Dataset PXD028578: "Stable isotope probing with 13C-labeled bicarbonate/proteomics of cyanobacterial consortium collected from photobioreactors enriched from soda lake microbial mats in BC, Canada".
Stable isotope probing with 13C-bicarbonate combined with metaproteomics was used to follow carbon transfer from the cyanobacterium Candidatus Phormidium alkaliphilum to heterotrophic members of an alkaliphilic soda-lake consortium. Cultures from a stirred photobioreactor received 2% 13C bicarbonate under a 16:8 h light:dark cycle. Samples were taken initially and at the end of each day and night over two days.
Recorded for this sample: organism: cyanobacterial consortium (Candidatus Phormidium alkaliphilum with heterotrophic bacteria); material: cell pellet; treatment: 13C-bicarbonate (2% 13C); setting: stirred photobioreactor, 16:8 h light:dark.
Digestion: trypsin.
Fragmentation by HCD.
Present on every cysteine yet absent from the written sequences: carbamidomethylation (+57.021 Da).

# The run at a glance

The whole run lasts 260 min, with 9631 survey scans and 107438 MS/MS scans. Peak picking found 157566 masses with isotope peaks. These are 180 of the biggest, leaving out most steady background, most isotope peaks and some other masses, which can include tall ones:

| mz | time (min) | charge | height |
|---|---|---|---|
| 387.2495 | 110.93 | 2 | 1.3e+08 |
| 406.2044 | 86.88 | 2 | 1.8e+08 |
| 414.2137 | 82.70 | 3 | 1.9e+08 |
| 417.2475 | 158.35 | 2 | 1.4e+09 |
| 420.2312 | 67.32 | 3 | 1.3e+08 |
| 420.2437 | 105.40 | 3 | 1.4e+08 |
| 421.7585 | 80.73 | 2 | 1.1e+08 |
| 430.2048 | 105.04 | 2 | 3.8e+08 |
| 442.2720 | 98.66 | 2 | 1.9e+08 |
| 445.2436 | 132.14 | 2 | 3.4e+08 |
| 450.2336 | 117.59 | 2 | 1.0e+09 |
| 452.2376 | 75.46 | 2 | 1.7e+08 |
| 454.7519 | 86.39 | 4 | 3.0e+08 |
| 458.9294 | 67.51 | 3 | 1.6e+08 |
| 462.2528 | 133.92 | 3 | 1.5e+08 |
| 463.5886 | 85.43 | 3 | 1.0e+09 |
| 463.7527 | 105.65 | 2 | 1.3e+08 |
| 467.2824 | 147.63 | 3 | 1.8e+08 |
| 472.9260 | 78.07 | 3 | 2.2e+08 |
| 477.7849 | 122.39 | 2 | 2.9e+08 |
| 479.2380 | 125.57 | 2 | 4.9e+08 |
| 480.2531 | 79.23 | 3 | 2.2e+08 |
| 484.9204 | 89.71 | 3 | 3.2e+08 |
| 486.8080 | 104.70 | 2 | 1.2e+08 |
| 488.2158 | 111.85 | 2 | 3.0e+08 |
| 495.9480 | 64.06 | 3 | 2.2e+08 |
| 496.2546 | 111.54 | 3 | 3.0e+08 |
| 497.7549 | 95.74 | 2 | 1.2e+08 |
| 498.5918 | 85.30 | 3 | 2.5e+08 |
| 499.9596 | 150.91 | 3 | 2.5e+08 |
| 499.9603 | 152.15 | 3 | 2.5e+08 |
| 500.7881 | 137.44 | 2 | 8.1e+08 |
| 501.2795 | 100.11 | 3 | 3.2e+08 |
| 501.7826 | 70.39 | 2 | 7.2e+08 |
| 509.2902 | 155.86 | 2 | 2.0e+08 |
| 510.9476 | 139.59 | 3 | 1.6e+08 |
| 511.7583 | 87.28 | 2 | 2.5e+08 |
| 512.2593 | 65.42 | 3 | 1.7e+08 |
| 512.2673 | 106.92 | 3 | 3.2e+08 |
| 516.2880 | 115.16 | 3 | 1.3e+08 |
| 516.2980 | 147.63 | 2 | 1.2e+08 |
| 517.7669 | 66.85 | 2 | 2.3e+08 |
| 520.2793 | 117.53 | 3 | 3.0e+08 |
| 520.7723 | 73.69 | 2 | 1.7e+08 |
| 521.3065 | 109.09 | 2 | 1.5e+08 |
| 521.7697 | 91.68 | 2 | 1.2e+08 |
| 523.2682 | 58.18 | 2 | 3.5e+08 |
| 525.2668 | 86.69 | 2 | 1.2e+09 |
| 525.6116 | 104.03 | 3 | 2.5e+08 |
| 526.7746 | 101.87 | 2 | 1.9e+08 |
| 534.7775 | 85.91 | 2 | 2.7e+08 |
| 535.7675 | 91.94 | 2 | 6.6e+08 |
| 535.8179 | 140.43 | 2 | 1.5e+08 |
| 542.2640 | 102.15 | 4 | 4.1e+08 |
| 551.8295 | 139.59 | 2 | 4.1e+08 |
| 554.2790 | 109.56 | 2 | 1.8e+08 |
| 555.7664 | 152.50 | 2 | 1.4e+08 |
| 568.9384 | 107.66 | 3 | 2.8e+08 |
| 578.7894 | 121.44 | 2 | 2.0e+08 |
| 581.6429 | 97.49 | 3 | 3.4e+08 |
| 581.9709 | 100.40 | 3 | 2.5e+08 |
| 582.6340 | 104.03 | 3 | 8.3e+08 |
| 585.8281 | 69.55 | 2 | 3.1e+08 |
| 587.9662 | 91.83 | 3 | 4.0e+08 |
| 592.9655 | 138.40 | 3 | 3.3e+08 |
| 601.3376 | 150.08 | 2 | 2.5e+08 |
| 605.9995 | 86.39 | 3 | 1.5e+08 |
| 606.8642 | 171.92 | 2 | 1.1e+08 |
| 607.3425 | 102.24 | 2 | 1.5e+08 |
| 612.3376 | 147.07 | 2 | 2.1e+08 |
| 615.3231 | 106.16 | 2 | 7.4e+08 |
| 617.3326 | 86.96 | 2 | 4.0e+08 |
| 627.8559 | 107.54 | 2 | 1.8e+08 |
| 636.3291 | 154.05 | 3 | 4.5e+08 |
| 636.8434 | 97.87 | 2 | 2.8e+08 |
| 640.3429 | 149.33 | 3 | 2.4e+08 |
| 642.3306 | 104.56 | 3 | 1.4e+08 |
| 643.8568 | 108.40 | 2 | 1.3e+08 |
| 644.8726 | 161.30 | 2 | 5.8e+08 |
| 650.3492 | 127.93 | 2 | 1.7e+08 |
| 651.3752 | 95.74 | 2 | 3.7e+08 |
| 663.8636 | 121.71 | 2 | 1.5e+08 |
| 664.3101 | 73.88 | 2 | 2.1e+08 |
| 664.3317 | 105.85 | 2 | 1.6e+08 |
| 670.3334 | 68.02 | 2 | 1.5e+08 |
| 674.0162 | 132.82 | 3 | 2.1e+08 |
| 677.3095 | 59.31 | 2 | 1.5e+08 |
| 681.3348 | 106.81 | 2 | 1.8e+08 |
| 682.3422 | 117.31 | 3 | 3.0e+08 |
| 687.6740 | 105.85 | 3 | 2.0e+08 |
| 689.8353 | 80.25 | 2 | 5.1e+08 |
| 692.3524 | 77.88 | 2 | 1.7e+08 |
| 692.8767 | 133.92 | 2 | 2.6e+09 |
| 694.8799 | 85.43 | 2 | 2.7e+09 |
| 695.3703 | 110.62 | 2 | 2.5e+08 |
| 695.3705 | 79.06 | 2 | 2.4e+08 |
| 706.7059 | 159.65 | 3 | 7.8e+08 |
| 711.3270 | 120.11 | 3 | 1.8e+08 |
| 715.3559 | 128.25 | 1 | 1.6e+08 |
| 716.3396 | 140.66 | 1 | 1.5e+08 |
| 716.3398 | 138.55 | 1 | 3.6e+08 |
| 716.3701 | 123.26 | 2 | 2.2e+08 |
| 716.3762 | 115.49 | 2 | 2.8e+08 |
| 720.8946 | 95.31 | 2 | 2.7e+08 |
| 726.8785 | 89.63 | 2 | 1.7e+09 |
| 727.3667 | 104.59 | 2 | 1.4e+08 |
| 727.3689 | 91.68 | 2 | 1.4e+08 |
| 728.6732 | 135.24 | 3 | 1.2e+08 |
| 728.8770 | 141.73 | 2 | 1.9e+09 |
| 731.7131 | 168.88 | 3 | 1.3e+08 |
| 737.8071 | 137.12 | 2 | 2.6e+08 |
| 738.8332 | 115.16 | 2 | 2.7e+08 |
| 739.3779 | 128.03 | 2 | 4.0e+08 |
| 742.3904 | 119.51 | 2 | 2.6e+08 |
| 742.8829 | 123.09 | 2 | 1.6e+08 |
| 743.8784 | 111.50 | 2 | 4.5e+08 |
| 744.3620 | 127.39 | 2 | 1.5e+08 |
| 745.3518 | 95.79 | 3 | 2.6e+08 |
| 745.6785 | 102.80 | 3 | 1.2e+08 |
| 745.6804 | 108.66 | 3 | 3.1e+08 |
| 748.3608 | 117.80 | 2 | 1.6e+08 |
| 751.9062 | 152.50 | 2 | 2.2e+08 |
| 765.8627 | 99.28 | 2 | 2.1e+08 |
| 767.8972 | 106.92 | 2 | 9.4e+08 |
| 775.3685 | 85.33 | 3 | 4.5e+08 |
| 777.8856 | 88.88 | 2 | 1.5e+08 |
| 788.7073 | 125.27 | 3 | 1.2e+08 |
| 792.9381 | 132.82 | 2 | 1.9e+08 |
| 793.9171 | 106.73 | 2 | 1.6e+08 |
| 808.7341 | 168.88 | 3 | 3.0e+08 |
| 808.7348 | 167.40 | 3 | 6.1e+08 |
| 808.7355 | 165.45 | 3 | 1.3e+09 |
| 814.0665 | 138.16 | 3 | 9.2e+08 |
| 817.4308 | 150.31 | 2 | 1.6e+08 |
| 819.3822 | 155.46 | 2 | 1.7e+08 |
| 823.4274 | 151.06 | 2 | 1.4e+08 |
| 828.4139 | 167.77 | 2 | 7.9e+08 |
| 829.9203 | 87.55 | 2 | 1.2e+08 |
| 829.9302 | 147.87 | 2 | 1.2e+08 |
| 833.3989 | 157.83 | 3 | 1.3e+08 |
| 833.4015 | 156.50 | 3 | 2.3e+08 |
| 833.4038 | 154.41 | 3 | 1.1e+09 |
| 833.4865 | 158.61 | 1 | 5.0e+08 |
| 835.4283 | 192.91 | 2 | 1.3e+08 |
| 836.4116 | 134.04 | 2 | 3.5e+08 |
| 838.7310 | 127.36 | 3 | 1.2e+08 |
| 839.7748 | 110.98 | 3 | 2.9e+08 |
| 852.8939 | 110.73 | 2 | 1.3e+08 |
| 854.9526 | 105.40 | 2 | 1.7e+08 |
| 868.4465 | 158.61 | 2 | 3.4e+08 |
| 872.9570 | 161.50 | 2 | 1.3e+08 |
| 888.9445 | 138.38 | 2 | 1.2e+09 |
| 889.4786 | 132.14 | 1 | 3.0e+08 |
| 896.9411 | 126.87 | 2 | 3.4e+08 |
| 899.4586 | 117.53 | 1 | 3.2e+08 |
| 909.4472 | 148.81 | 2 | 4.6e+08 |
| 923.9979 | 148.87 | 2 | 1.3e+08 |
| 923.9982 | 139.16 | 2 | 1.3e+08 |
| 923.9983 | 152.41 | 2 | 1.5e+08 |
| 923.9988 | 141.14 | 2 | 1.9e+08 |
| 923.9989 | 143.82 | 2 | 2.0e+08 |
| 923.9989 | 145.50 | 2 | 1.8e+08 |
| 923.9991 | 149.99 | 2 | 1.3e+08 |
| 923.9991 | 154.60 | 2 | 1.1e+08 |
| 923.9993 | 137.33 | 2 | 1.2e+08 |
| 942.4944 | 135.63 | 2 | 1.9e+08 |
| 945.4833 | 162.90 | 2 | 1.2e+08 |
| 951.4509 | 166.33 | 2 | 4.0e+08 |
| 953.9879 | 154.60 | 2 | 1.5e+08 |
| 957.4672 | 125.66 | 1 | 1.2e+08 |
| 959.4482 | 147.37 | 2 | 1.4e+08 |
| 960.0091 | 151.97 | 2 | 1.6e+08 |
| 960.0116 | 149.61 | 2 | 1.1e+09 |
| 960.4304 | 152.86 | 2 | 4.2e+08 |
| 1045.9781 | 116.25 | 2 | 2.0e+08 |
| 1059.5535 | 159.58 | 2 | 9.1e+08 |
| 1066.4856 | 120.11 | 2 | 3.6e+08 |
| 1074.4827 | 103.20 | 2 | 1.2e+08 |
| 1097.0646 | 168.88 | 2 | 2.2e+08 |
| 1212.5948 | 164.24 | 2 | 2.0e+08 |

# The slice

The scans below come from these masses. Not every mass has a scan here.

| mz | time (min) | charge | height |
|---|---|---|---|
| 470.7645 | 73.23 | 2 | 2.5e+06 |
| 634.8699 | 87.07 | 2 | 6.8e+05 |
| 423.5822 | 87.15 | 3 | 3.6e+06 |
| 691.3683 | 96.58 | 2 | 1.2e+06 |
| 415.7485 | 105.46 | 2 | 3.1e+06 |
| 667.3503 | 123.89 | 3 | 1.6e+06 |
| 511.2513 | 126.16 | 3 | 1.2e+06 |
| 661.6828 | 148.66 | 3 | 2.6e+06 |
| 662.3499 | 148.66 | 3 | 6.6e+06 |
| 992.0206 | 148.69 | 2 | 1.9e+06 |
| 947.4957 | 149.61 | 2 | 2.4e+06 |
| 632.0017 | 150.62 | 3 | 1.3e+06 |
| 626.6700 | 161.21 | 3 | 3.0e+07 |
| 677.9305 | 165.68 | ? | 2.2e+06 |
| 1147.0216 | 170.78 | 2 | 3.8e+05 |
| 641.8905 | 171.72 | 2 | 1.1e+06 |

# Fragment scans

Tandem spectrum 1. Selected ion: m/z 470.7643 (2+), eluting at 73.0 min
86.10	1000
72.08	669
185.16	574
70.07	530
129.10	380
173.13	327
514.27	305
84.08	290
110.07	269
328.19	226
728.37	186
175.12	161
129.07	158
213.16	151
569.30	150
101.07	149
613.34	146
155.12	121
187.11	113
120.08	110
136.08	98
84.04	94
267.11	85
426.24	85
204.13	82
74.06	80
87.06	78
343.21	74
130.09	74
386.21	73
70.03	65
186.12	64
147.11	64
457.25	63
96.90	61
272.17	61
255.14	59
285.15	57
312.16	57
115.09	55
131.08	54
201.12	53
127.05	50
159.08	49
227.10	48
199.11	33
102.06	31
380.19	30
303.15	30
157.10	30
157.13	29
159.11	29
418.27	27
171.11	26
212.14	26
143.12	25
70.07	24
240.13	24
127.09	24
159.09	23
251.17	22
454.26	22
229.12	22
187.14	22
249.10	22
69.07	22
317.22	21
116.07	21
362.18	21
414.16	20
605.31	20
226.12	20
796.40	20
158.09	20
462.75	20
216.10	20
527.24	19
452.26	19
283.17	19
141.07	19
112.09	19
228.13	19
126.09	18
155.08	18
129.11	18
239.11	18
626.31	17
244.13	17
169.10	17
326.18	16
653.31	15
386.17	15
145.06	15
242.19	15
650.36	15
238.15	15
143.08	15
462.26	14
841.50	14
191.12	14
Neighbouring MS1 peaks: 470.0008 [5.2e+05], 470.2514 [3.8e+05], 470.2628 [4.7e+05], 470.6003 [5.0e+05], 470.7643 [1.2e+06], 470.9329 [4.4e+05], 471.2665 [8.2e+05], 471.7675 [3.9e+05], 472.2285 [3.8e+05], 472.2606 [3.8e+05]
Candidate peptides: {"VLDVGAGPGR": "almost certain"}
What each peak is: 86.10: immonium L/I; 72.08: immonium V; 185.16: a2; 70.07: immonium P; 129.10: internal VG-28; 514.27: y6; 328.19: b3; 728.37: y8; 175.12: y1; 129.07: internal GA; 213.16: b2; 101.07: internal GA-28; 613.34: y7; 386.21: y4; 457.25: y5; 285.15: internal VGAG; 312.16: y3-17; 201.12: internal LD-28; 157.10: internal VG; 127.09: internal GP-28; 229.12: internal LD; 226.12: internal AGP; 158.09: y1-17; 112.09: immonium R-17; 228.13: internal VGA; 155.08: internal GP; 129.11: immonium R

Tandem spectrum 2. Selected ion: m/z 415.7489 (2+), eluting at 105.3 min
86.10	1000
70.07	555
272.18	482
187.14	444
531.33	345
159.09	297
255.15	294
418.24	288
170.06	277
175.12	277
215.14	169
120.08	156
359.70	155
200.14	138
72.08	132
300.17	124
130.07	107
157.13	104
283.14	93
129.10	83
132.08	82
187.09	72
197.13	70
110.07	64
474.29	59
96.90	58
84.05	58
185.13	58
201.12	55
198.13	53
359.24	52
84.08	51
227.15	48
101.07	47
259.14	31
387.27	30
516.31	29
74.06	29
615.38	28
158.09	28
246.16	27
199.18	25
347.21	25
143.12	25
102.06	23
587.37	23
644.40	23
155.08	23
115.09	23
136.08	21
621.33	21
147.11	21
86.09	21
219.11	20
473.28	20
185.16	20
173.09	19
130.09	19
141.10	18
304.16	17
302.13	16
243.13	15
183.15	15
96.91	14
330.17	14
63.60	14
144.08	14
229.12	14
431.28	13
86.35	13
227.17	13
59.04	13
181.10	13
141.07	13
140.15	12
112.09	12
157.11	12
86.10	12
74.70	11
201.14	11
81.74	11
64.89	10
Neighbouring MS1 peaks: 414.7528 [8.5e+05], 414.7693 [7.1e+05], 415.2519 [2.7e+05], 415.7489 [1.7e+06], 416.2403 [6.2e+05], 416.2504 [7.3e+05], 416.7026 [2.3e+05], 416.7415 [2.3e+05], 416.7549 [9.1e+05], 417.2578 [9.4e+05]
Candidate peptides: {"WLIAATR": "almost certain"}
What each peak is: 86.10: immonium L/I; 272.18: a2; 531.33: y5; 159.09: immonium W; 418.24: y4; 175.12: y1; 300.17: b2; 157.13: internal IA-28; 185.13: internal IA; 259.14: y2-17; 74.06: immonium T; 158.09: y1-17; 199.18: internal LI-28; 347.21: y3; 644.40: y6; 155.08: internal AT-18; 173.09: internal AT; 330.17: y3-17; 227.17: internal LI; 112.09: immonium R-17; 157.11: y1-18

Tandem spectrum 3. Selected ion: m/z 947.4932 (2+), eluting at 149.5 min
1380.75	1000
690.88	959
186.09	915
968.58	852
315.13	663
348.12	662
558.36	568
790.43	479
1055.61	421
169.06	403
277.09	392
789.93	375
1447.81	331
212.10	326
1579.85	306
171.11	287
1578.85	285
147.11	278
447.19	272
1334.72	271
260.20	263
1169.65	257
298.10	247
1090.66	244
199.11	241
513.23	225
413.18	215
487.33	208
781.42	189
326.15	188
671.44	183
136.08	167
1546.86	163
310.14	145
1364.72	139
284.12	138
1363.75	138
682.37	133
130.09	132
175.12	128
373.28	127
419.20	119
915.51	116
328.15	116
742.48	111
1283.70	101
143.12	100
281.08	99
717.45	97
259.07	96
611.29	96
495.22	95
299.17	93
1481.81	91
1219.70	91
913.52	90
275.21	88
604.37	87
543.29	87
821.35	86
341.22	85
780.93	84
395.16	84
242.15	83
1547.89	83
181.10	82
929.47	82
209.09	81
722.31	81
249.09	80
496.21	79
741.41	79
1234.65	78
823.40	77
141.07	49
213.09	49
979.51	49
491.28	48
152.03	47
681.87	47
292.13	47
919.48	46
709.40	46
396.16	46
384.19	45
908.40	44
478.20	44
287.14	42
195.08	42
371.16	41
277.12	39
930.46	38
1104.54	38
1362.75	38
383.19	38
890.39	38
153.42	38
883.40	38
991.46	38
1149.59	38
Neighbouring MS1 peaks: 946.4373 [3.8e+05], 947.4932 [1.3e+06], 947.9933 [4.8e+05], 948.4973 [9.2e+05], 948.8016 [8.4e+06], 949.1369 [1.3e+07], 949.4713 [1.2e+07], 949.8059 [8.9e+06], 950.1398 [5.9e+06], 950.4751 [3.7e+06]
Candidate peptides: {"M(ox)EAVLDEPYILLTDKK": "almost certain"}
What each peak is: 348.12: b3; 277.09: b2; 1447.81: y12; 147.11: y1; 447.19: b4; 1334.72: y11; 1090.66: y9; 136.08: immonium Y; 1546.86: y13; 284.12: b3-64; 130.09: y1-17; 419.20: a4; 717.45: y6; 259.07: b2-18; 1219.70: y10; 275.21: y2; 604.37: y5; 249.09: a2; 213.09: b2-64; 491.28: y4; 383.19: b4-64; 883.40: b8-18

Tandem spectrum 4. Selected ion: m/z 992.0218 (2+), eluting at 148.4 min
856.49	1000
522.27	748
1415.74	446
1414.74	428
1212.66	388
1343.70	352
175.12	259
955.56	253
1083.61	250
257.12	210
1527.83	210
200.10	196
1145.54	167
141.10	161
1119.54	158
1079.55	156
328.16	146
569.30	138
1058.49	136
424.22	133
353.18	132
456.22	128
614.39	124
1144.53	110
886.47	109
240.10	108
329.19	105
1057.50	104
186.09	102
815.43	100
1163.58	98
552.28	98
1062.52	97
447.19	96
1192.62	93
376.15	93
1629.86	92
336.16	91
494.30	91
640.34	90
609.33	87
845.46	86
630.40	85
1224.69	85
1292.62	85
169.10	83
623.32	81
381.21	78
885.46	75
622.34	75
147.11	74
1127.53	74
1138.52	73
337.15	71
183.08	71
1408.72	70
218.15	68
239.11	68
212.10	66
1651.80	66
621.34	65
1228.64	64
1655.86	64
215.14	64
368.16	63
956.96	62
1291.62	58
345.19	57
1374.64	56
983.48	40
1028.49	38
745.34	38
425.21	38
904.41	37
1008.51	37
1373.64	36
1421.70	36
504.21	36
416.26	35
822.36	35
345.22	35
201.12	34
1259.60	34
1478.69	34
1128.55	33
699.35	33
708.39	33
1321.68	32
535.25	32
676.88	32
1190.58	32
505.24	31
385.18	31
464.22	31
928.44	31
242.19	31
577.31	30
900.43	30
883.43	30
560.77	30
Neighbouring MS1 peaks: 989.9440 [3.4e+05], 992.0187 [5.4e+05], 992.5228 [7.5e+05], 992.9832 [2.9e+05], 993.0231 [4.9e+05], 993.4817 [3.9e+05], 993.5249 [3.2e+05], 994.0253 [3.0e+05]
Candidate peptides: {"AQQQLAMEQVPETLAAVR": "almost certain"}
What each peak is: 856.49: y8; 1415.74: y13 M+1; 1414.74: y13; 1212.66: y11; 1343.70: y12; 175.12: y1; 955.56: y9; 1083.61: y10; 257.12: internal QQ; 1527.83: y14; 200.10: b2; 328.16: b3; 569.30: b5; 456.22: b4; 552.28: b5-17; 640.34: b6; 630.40: y6; 623.32: b6-17; 622.34: b6-18; 183.08: b2-17; 215.14: internal TL; 1028.49: b9; 416.26: y4; 345.22: y3; 385.18: internal QQQ; 900.43: b8

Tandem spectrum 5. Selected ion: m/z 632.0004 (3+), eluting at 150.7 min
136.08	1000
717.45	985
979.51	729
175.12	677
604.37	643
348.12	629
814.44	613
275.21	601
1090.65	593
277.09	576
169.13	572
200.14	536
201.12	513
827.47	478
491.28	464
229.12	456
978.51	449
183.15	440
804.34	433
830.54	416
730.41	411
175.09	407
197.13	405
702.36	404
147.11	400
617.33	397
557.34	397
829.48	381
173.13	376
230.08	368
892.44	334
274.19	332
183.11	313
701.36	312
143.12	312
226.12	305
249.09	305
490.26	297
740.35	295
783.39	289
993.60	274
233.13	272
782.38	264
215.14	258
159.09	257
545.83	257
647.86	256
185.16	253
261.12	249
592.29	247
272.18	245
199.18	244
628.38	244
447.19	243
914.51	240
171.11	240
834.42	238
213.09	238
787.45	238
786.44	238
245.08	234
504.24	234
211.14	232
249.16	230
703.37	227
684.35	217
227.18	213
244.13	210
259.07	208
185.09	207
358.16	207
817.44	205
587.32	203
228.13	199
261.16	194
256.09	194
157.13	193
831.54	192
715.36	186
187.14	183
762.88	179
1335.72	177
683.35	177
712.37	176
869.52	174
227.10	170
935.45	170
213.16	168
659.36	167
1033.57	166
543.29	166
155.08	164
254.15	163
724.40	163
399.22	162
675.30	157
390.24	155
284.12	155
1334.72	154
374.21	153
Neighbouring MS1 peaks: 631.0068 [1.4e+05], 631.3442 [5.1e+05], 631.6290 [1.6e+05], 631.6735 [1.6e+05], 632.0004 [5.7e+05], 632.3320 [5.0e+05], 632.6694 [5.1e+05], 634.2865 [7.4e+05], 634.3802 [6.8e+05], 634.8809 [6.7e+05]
Same neutral mass as scan 3, at another charge. Recurring here: that scan's b4, y1, y2, y4, y5, y6, y9 and y11.
Candidate peptides: {"M(ox)EAVLDEPYILLTDKK": "almost certain"}
What each peak is: 136.08: immonium Y; 717.45: y6; 604.37: y5; 348.12: b3; 275.21: y2; 1090.65: y9; 277.09: b2; 491.28: y4; 804.34: b7; 830.54: y7; 147.11: y1; 249.09: a2; 740.35: b7-64; 993.60: y8; 545.83: y9^2; 447.19: b4; 213.09: b2-64; 259.07: b2-18; 358.16: internal LDE; 1335.72: y11 M+1; 724.40: y12^2; 399.22: internal AVLD; 675.30: b6; 390.24: y3; 284.12: b3-64; 1334.72: y11; 374.21: internal PYI

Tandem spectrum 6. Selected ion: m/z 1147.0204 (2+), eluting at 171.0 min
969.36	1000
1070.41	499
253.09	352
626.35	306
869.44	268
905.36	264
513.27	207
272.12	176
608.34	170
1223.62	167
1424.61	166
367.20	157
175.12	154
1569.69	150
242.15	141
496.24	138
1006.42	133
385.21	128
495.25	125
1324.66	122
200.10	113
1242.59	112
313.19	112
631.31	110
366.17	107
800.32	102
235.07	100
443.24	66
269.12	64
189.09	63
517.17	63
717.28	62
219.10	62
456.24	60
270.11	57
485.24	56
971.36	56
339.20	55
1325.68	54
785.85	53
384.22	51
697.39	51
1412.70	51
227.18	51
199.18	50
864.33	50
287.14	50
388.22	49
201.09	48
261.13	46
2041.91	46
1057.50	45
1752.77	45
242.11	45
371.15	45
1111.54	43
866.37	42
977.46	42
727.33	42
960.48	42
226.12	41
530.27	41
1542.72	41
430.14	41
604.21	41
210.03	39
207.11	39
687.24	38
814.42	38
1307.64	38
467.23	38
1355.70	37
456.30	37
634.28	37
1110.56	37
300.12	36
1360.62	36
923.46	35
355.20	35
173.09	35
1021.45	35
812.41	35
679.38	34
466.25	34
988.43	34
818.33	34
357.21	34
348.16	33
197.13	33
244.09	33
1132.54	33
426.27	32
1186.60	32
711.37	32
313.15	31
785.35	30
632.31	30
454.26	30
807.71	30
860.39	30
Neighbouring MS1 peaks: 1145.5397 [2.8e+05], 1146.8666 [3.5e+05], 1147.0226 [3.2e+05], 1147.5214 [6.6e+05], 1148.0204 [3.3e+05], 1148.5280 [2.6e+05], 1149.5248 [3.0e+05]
Candidate peptides: {"EAALQIAGDPSGITPGDCSSLM(ox)S": "almost certain"}
What each peak is: 969.36: y9; 1070.41: y10; 253.09: y2; 626.35: b6; 869.44: b9; 905.36: y9-64; 513.27: b5; 272.12: b3; 608.34: b6-18; 1223.62: b13; 1424.61: y14; 367.20: b4-18; 242.15: internal LQ; 496.24: b5-17; 1006.42: y10-64; 385.21: b4; 495.25: b5-18; 1324.66: b14; 313.19: internal ALQ; 366.17: y3; 235.07: y2-18; 189.09: y2-64; 517.17: internal PGDCS; 456.24: internal PSGIT; 270.11: internal GDP; 384.22: internal AALQ; 697.39: b7; 201.09: b2; 261.13: internal LM(ox); 242.11: internal PSG; 371.15: internal TPGD; 430.14: internal PGDC; 1307.64: b14-17; 1110.56: b12; 300.12: internal DPS; 355.20: internal PSGI; 173.09: a2; 679.38: b7-18; 357.21: a4; 348.16: y3-18; 244.09: internal AGD; 426.27: internal ALQI

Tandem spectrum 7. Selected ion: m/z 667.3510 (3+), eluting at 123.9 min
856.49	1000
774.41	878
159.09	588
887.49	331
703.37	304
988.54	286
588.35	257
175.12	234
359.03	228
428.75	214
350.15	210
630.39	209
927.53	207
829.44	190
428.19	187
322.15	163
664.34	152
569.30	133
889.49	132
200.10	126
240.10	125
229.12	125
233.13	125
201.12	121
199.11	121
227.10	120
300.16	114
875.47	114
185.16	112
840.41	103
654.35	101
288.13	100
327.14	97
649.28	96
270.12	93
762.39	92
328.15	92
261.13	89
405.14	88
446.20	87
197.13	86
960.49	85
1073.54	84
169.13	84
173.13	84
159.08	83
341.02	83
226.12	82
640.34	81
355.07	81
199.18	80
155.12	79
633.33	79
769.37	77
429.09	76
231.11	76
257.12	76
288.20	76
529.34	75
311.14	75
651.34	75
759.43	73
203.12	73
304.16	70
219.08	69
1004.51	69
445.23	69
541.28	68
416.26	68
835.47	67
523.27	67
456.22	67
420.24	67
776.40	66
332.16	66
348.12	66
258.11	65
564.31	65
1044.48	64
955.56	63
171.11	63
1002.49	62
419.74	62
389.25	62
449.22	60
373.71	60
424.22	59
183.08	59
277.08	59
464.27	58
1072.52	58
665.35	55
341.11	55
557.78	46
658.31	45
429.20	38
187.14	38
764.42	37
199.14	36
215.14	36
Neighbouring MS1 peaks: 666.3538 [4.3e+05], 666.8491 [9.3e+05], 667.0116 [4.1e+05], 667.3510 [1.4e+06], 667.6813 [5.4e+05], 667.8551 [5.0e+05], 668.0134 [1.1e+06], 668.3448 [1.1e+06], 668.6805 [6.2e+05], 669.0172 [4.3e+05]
Candidate peptides: {"AQQQLAM(ox)EQVPETLAAVR at M+1": "almost certain"}
What each peak is: 856.49: y8; 175.12: y1; 428.75: y8^2; 630.39: y6; 569.30: b5; 200.10: b2; 405.14: internal M(ox)EQ; 640.34: b6; 769.37: b7-18; 529.34: y5; 311.14: b3-17; 759.43: y7; 416.26: y4; 456.22: b4; 420.24: y8-18^2 M+1; 332.16: internal LAM(ox); 348.12: internal AM(ox)E; 1044.48: b9; 955.56: y9; 419.74: y8-18^2; 183.08: b2-17

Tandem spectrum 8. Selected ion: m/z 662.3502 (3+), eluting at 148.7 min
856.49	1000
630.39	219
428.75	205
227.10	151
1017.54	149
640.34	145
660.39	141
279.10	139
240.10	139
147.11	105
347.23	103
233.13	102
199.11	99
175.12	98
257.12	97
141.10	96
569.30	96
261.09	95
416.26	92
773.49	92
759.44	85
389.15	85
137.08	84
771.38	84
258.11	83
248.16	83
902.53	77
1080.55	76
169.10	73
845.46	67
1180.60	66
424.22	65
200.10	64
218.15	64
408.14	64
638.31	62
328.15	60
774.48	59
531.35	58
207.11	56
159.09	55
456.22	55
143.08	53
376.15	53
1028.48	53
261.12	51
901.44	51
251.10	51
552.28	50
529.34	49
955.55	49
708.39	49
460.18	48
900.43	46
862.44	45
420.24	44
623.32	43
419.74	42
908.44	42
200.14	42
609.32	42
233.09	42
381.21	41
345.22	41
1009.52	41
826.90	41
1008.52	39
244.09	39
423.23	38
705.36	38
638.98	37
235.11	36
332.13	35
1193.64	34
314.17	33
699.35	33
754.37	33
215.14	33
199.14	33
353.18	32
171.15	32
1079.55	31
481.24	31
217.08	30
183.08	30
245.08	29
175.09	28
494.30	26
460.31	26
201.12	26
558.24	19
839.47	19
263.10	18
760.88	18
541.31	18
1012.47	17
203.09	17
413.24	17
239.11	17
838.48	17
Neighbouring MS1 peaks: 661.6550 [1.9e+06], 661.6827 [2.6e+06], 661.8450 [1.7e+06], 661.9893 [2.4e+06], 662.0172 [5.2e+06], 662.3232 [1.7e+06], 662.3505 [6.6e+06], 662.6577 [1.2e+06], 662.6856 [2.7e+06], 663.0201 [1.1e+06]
Candidate peptides: {"AQQQLAMEQVPETLAAVR at M+2": "almost certain"}
What each peak is: 856.49: y8; 630.39: y6; 428.75: y8^2; 640.34: b6; 175.12: y1; 569.30: b5; 416.26: y4; 759.44: y7; 389.15: internal MEQ; 771.38: b7; 200.10: b2; 456.22: b4; 1028.48: b9; 901.44: b8 M+1; 552.28: b5-17; 529.34: y5; 955.55: y9; 460.18: internal AMEQ; 900.43: b8; 420.24: y8-18^2 M+1; 623.32: b6-17; 419.74: y8-18^2; 345.22: y3; 332.13: internal AME; 699.35: y13-17^2; 183.08: b2-17; 839.47: y8-17; 541.31: a5; 838.48: y8-18

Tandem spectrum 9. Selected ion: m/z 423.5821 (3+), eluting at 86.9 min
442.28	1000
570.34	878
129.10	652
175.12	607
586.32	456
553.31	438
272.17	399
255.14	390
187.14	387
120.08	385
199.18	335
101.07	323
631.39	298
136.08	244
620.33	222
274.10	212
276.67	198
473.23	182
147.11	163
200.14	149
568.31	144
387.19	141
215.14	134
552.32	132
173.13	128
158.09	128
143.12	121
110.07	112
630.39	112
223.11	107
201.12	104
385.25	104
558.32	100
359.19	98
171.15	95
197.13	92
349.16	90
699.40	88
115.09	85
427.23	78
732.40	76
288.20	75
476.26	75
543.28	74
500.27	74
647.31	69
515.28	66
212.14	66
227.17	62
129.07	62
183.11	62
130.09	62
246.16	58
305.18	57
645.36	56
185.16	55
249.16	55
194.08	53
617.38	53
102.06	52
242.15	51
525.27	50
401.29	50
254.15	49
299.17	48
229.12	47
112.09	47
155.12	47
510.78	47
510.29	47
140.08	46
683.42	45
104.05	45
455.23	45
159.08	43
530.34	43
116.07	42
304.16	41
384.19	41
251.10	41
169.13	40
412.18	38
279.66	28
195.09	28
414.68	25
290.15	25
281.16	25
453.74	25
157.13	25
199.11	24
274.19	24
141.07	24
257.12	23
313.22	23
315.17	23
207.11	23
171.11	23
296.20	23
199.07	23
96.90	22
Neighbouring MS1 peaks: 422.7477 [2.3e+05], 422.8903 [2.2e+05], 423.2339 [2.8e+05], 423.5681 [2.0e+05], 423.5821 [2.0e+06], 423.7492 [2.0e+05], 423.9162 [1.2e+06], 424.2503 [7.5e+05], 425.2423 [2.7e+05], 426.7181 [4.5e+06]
Candidate peptides: {"AKTGDIIQGLPR": "almost certain"}
What each peak is: 442.28: y4; 570.34: y5; 175.12: y1; 586.32: b6; 553.31: y5-17; 272.17: y2; 255.14: y2-17; 199.18: internal II-28; 101.07: immonium Q; 274.10: internal TGD; 473.23: b5; 200.14: b2; 568.31: b6-18; 387.19: internal TGDI; 158.09: y1-17; 143.12: internal GL-28; 201.12: internal DI-28; 385.25: y3; 558.32: a6; 699.40: b7; 227.17: internal II; 183.11: b2-17; 242.15: internal IQ; 299.17: internal IQG; 229.12: internal DI; 112.09: immonium R-17; 683.42: y6; 455.23: b5-18; 159.08: internal TG; 141.07: internal TG-18; 171.11: internal GL

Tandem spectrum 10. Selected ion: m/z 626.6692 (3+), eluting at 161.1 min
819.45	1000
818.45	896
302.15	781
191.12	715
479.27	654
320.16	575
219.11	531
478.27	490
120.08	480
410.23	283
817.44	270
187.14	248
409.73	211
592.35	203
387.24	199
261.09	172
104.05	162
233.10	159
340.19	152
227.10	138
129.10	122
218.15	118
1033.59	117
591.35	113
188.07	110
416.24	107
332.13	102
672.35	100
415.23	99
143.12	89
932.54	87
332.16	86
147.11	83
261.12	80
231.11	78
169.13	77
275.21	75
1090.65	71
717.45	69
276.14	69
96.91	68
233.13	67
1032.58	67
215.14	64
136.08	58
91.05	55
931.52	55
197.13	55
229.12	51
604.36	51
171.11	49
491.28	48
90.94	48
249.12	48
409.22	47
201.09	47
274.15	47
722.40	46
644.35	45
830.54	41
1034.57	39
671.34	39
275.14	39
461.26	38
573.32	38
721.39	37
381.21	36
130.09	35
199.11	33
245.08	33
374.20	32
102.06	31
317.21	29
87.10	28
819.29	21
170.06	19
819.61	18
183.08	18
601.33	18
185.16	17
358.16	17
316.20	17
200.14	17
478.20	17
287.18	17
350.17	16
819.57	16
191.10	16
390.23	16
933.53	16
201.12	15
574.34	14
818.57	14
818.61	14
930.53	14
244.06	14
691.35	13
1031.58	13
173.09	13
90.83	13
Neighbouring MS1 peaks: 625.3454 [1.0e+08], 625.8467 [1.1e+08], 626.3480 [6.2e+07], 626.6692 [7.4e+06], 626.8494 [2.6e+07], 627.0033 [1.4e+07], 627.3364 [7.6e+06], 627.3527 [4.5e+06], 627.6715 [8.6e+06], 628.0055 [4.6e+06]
Against scan 3, the neutral mass is about 15.99 Da lighter. Recurring here: that scan's y1, y2, y4, y5, y6 and y9.
Candidate peptides: {"MEAVLDEPYILLTDKK": "highly likely"}
What each peak is: 261.09: b2; 104.05: immonium M; 233.10: a2; 129.10: y1-18; 332.13: b3; 147.11: y1; 275.21: y2; 1090.65: y9; 717.45: y6; 136.08: immonium Y; 604.36: y5; 491.28: y4; 830.54: y7; 130.09: y1-17; 102.06: immonium E; 390.23: y3
Likely also present: AFTLPELPYAK (2+, m/z 625.34): 218.15: y2; 219.11: b2; 320.16: b3; 381.21: y3; 478.27: y4; 591.35: y5; 817.44: y7; 930.53: y8; 1031.58: y9

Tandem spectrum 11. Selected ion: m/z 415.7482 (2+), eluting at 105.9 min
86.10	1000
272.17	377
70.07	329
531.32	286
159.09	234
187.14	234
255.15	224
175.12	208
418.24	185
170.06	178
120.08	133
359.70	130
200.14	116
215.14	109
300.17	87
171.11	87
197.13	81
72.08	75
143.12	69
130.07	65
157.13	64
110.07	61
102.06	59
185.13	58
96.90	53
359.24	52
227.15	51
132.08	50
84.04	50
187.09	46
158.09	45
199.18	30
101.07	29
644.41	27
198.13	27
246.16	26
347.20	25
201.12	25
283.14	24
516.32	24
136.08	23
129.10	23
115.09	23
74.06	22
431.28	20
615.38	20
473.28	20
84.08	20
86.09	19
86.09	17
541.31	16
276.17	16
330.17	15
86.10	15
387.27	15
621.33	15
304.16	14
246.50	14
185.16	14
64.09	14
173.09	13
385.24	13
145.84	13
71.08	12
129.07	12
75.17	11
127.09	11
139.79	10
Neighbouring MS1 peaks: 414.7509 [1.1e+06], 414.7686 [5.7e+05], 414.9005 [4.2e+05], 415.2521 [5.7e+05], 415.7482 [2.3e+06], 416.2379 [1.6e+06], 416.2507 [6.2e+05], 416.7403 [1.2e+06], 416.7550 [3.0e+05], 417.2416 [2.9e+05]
Same precursor as scan 2. Shared peaks include scan 2's b2, y1, y3, y4, y5 and y6.
Candidate peptides: {"WLIAATR": "almost certain"}
What each peak is: 86.10: immonium L/I; 272.17: a2; 531.32: y5; 159.09: immonium W; 175.12: y1; 418.24: y4; 300.17: b2; 157.13: internal IA-28; 185.13: internal IA; 158.09: y1-17; 644.41: y6; 347.20: y3; 74.06: immonium T; 276.17: y2; 330.17: y3-17; 173.09: internal AT

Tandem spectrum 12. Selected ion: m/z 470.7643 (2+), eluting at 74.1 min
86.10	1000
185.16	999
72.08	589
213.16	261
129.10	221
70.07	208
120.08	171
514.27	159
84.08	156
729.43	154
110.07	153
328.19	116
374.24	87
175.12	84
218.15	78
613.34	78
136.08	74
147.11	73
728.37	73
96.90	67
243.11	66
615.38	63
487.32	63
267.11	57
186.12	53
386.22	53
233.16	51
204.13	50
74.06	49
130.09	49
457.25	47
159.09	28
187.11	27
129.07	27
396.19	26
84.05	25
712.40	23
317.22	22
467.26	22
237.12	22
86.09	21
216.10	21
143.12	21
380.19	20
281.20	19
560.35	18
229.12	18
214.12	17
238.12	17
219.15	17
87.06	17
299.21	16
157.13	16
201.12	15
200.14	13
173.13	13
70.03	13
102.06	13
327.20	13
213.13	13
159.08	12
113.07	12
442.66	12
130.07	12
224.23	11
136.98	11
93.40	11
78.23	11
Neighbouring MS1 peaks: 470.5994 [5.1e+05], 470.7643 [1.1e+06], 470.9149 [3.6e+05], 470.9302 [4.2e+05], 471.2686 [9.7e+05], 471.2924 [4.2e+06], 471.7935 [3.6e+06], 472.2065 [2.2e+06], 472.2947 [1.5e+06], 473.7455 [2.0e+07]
The same precursor as scan 1. Shared peaks include scan 1's b2, b3, y1, y4, y5, y6, y7 and y8.
Candidate peptides: {"VLDVGAGPGR": "almost certain"}
What each peak is: 86.10: immonium L/I; 185.16: a2; 72.08: immonium V; 213.16: b2; 70.07: immonium P; 514.27: y6; 328.19: b3; 175.12: y1; 613.34: y7; 728.37: y8; 386.22: y4; 457.25: y5; 129.07: internal GA; 229.12: internal LD; 201.12: internal LD-28

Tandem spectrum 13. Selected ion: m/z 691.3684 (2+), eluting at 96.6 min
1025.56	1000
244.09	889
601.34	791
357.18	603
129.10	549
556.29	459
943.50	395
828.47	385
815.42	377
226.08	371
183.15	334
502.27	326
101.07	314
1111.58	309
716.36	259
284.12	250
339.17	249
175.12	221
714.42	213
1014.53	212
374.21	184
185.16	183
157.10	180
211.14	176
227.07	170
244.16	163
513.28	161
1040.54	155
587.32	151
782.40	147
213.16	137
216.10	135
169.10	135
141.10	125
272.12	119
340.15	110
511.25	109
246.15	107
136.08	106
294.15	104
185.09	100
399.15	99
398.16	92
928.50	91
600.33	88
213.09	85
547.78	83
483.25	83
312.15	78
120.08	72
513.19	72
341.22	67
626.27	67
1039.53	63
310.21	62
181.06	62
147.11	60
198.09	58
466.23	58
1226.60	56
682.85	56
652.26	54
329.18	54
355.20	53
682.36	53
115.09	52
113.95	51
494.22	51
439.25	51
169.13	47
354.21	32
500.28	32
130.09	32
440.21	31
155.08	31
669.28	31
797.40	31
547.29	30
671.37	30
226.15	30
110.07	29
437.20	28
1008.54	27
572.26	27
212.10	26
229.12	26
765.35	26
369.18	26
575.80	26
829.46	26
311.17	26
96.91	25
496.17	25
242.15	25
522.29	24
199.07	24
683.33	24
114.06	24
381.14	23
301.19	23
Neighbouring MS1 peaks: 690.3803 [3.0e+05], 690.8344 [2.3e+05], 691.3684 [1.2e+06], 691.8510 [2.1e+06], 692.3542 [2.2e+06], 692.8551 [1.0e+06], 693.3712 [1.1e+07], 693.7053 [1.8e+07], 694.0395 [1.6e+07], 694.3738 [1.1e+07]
Candidate peptides: {"QDIPIVESQQPK": "almost certain"}
What each peak is: 1025.56: y9; 244.09: b2; 357.18: b3; 129.10: y1-18; 815.42: y7; 226.08: b2-18; 101.07: a1; 716.36: y6; 339.17: b3-18; 227.07: b2-17; 244.16: y2; 513.28: y9^2; 587.32: y5; 216.10: a2; 340.15: b3-17; 928.50: y8; 483.25: y4-17; 310.21: internal PIV; 147.11: y1; 682.85: p-17^2; 329.18: a3; 355.20: y3-17; 682.36: p-18^2; 439.25: internal DIPI; 354.21: y3-18; 500.28: y4; 130.09: y1-17; 226.15: y2-18; 437.20: b4-17; 1008.54: y9-17
Likely also present: GVDPADNIVQQAR (2+, m/z 691.85): 157.10: b2; 175.12: y1; 246.15: y2; 272.12: b3; 369.18: b4; 374.21: y3; 440.21: b5; 502.27: y4; 601.34: y5; 669.28: b7; 714.42: y6; 828.47: y7; 943.50: y8; 1014.53: y9; 1111.58: y10

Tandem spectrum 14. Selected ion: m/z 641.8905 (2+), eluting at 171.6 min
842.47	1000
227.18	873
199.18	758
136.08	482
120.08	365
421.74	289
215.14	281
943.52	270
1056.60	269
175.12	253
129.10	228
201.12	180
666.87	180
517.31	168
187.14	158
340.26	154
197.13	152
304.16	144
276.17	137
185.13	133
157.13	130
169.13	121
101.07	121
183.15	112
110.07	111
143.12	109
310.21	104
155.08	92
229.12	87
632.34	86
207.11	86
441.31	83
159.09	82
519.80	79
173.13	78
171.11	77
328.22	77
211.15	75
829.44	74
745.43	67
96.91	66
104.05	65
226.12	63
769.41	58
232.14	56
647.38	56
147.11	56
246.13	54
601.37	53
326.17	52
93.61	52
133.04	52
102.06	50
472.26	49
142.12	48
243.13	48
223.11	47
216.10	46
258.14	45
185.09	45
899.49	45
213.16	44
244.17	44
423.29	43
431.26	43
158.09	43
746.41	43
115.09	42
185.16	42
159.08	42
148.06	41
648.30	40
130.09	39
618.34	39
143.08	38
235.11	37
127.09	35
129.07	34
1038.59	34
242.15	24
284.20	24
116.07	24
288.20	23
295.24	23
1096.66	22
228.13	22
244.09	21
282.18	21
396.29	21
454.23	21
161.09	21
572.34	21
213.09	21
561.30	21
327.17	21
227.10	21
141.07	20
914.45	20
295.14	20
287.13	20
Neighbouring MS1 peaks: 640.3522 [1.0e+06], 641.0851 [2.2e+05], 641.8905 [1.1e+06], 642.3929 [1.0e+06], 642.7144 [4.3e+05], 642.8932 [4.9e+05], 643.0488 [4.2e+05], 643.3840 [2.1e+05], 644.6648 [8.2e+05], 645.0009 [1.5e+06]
Candidate peptides: {"LLLTPLD(me)QLSR": "less likely", "LLLTPLDQLSR(me)": "less likely"}
These differ only in where the modification sits.
What each peak is (first sequence): 842.47: y7; 227.18: b2; 199.18: a2; 421.74: y7^2; 215.14: internal LT; 943.52: y8; 1056.60: y9; 175.12: y1; 201.12: internal LS; 187.14: internal LT-28; 340.26: b3; 197.13: internal LT-18; 101.07: immonium Q; 183.15: internal PL-28; 310.21: internal LLT-18; 632.34: y5; 441.31: b4; 519.80: y9-18^2; 173.13: internal LS-28; 328.22: internal LLT; 211.15: internal PL; 472.26: y8^2; 243.13: internal LD(me); 423.29: b4-18; 158.09: y1-17; 1038.59: y9-18; 242.15: internal QL

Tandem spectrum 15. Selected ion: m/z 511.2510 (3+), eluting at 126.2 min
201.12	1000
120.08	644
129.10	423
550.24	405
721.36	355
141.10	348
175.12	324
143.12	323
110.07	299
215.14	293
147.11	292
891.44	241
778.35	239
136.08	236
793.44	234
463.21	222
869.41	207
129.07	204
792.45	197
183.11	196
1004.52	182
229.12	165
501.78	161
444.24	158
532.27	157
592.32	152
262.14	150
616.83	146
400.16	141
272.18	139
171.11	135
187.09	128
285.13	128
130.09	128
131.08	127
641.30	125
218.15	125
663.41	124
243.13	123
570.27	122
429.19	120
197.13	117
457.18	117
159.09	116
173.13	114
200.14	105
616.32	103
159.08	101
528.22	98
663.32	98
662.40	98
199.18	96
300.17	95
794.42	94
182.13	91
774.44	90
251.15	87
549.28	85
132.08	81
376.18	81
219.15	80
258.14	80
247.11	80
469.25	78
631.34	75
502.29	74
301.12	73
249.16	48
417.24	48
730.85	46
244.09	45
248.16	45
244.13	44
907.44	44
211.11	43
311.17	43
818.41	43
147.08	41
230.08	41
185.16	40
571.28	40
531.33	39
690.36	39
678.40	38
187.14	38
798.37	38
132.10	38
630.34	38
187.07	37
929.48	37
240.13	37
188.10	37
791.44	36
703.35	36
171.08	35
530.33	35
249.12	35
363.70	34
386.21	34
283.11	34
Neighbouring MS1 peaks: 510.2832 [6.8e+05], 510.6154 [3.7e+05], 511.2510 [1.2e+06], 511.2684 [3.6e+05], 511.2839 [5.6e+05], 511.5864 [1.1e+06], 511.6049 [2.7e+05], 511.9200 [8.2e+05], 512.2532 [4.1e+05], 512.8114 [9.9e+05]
Candidate peptides: {"AGDFHLLDLSSNDK": "almost certain"}
What each peak is: 120.08: immonium F; 129.10: y1-18; 550.24: y5; 110.07: immonium H; 147.11: y1; 891.44: y8; 778.35: y7; 463.21: y4; 869.41: b8; 129.07: b2; 1004.52: y9; 262.14: y2; 400.16: internal DFH; 130.09: y1-17; 641.30: b6; 457.18: internal GDFH; 528.22: b5; 663.32: y6; 376.18: y3; 730.85: y13^2; 244.09: b3

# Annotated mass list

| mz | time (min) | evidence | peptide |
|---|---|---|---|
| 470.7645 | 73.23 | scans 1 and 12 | VLDVGAGPGR |
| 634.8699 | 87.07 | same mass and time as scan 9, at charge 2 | AKTGDIIQGLPR |
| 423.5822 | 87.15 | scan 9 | AKTGDIIQGLPR |
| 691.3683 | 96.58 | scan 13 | QDIPIVESQQPK |
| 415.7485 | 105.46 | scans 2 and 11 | WLIAATR |
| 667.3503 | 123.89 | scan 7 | AQQQLAM(ox)EQVPETLAAVR at M+1 |
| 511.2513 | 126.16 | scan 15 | AGDFHLLDLSSNDK |
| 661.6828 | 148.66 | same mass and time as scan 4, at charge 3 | AQQQLAMEQVPETLAAVR |
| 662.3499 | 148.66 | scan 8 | AQQQLAMEQVPETLAAVR at M+2 |
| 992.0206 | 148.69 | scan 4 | AQQQLAMEQVPETLAAVR |
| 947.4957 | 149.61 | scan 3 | M(ox)EAVLDEPYILLTDKK |
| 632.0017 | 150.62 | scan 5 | M(ox)EAVLDEPYILLTDKK |
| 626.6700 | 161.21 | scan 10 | MEAVLDEPYILLTDKK |
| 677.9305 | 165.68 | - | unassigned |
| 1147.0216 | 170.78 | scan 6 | EAALQIAGDPSGITPGDCSSLM(ox)S |
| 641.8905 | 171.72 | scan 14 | LLLTPLD(me)QLSR (only a guess) |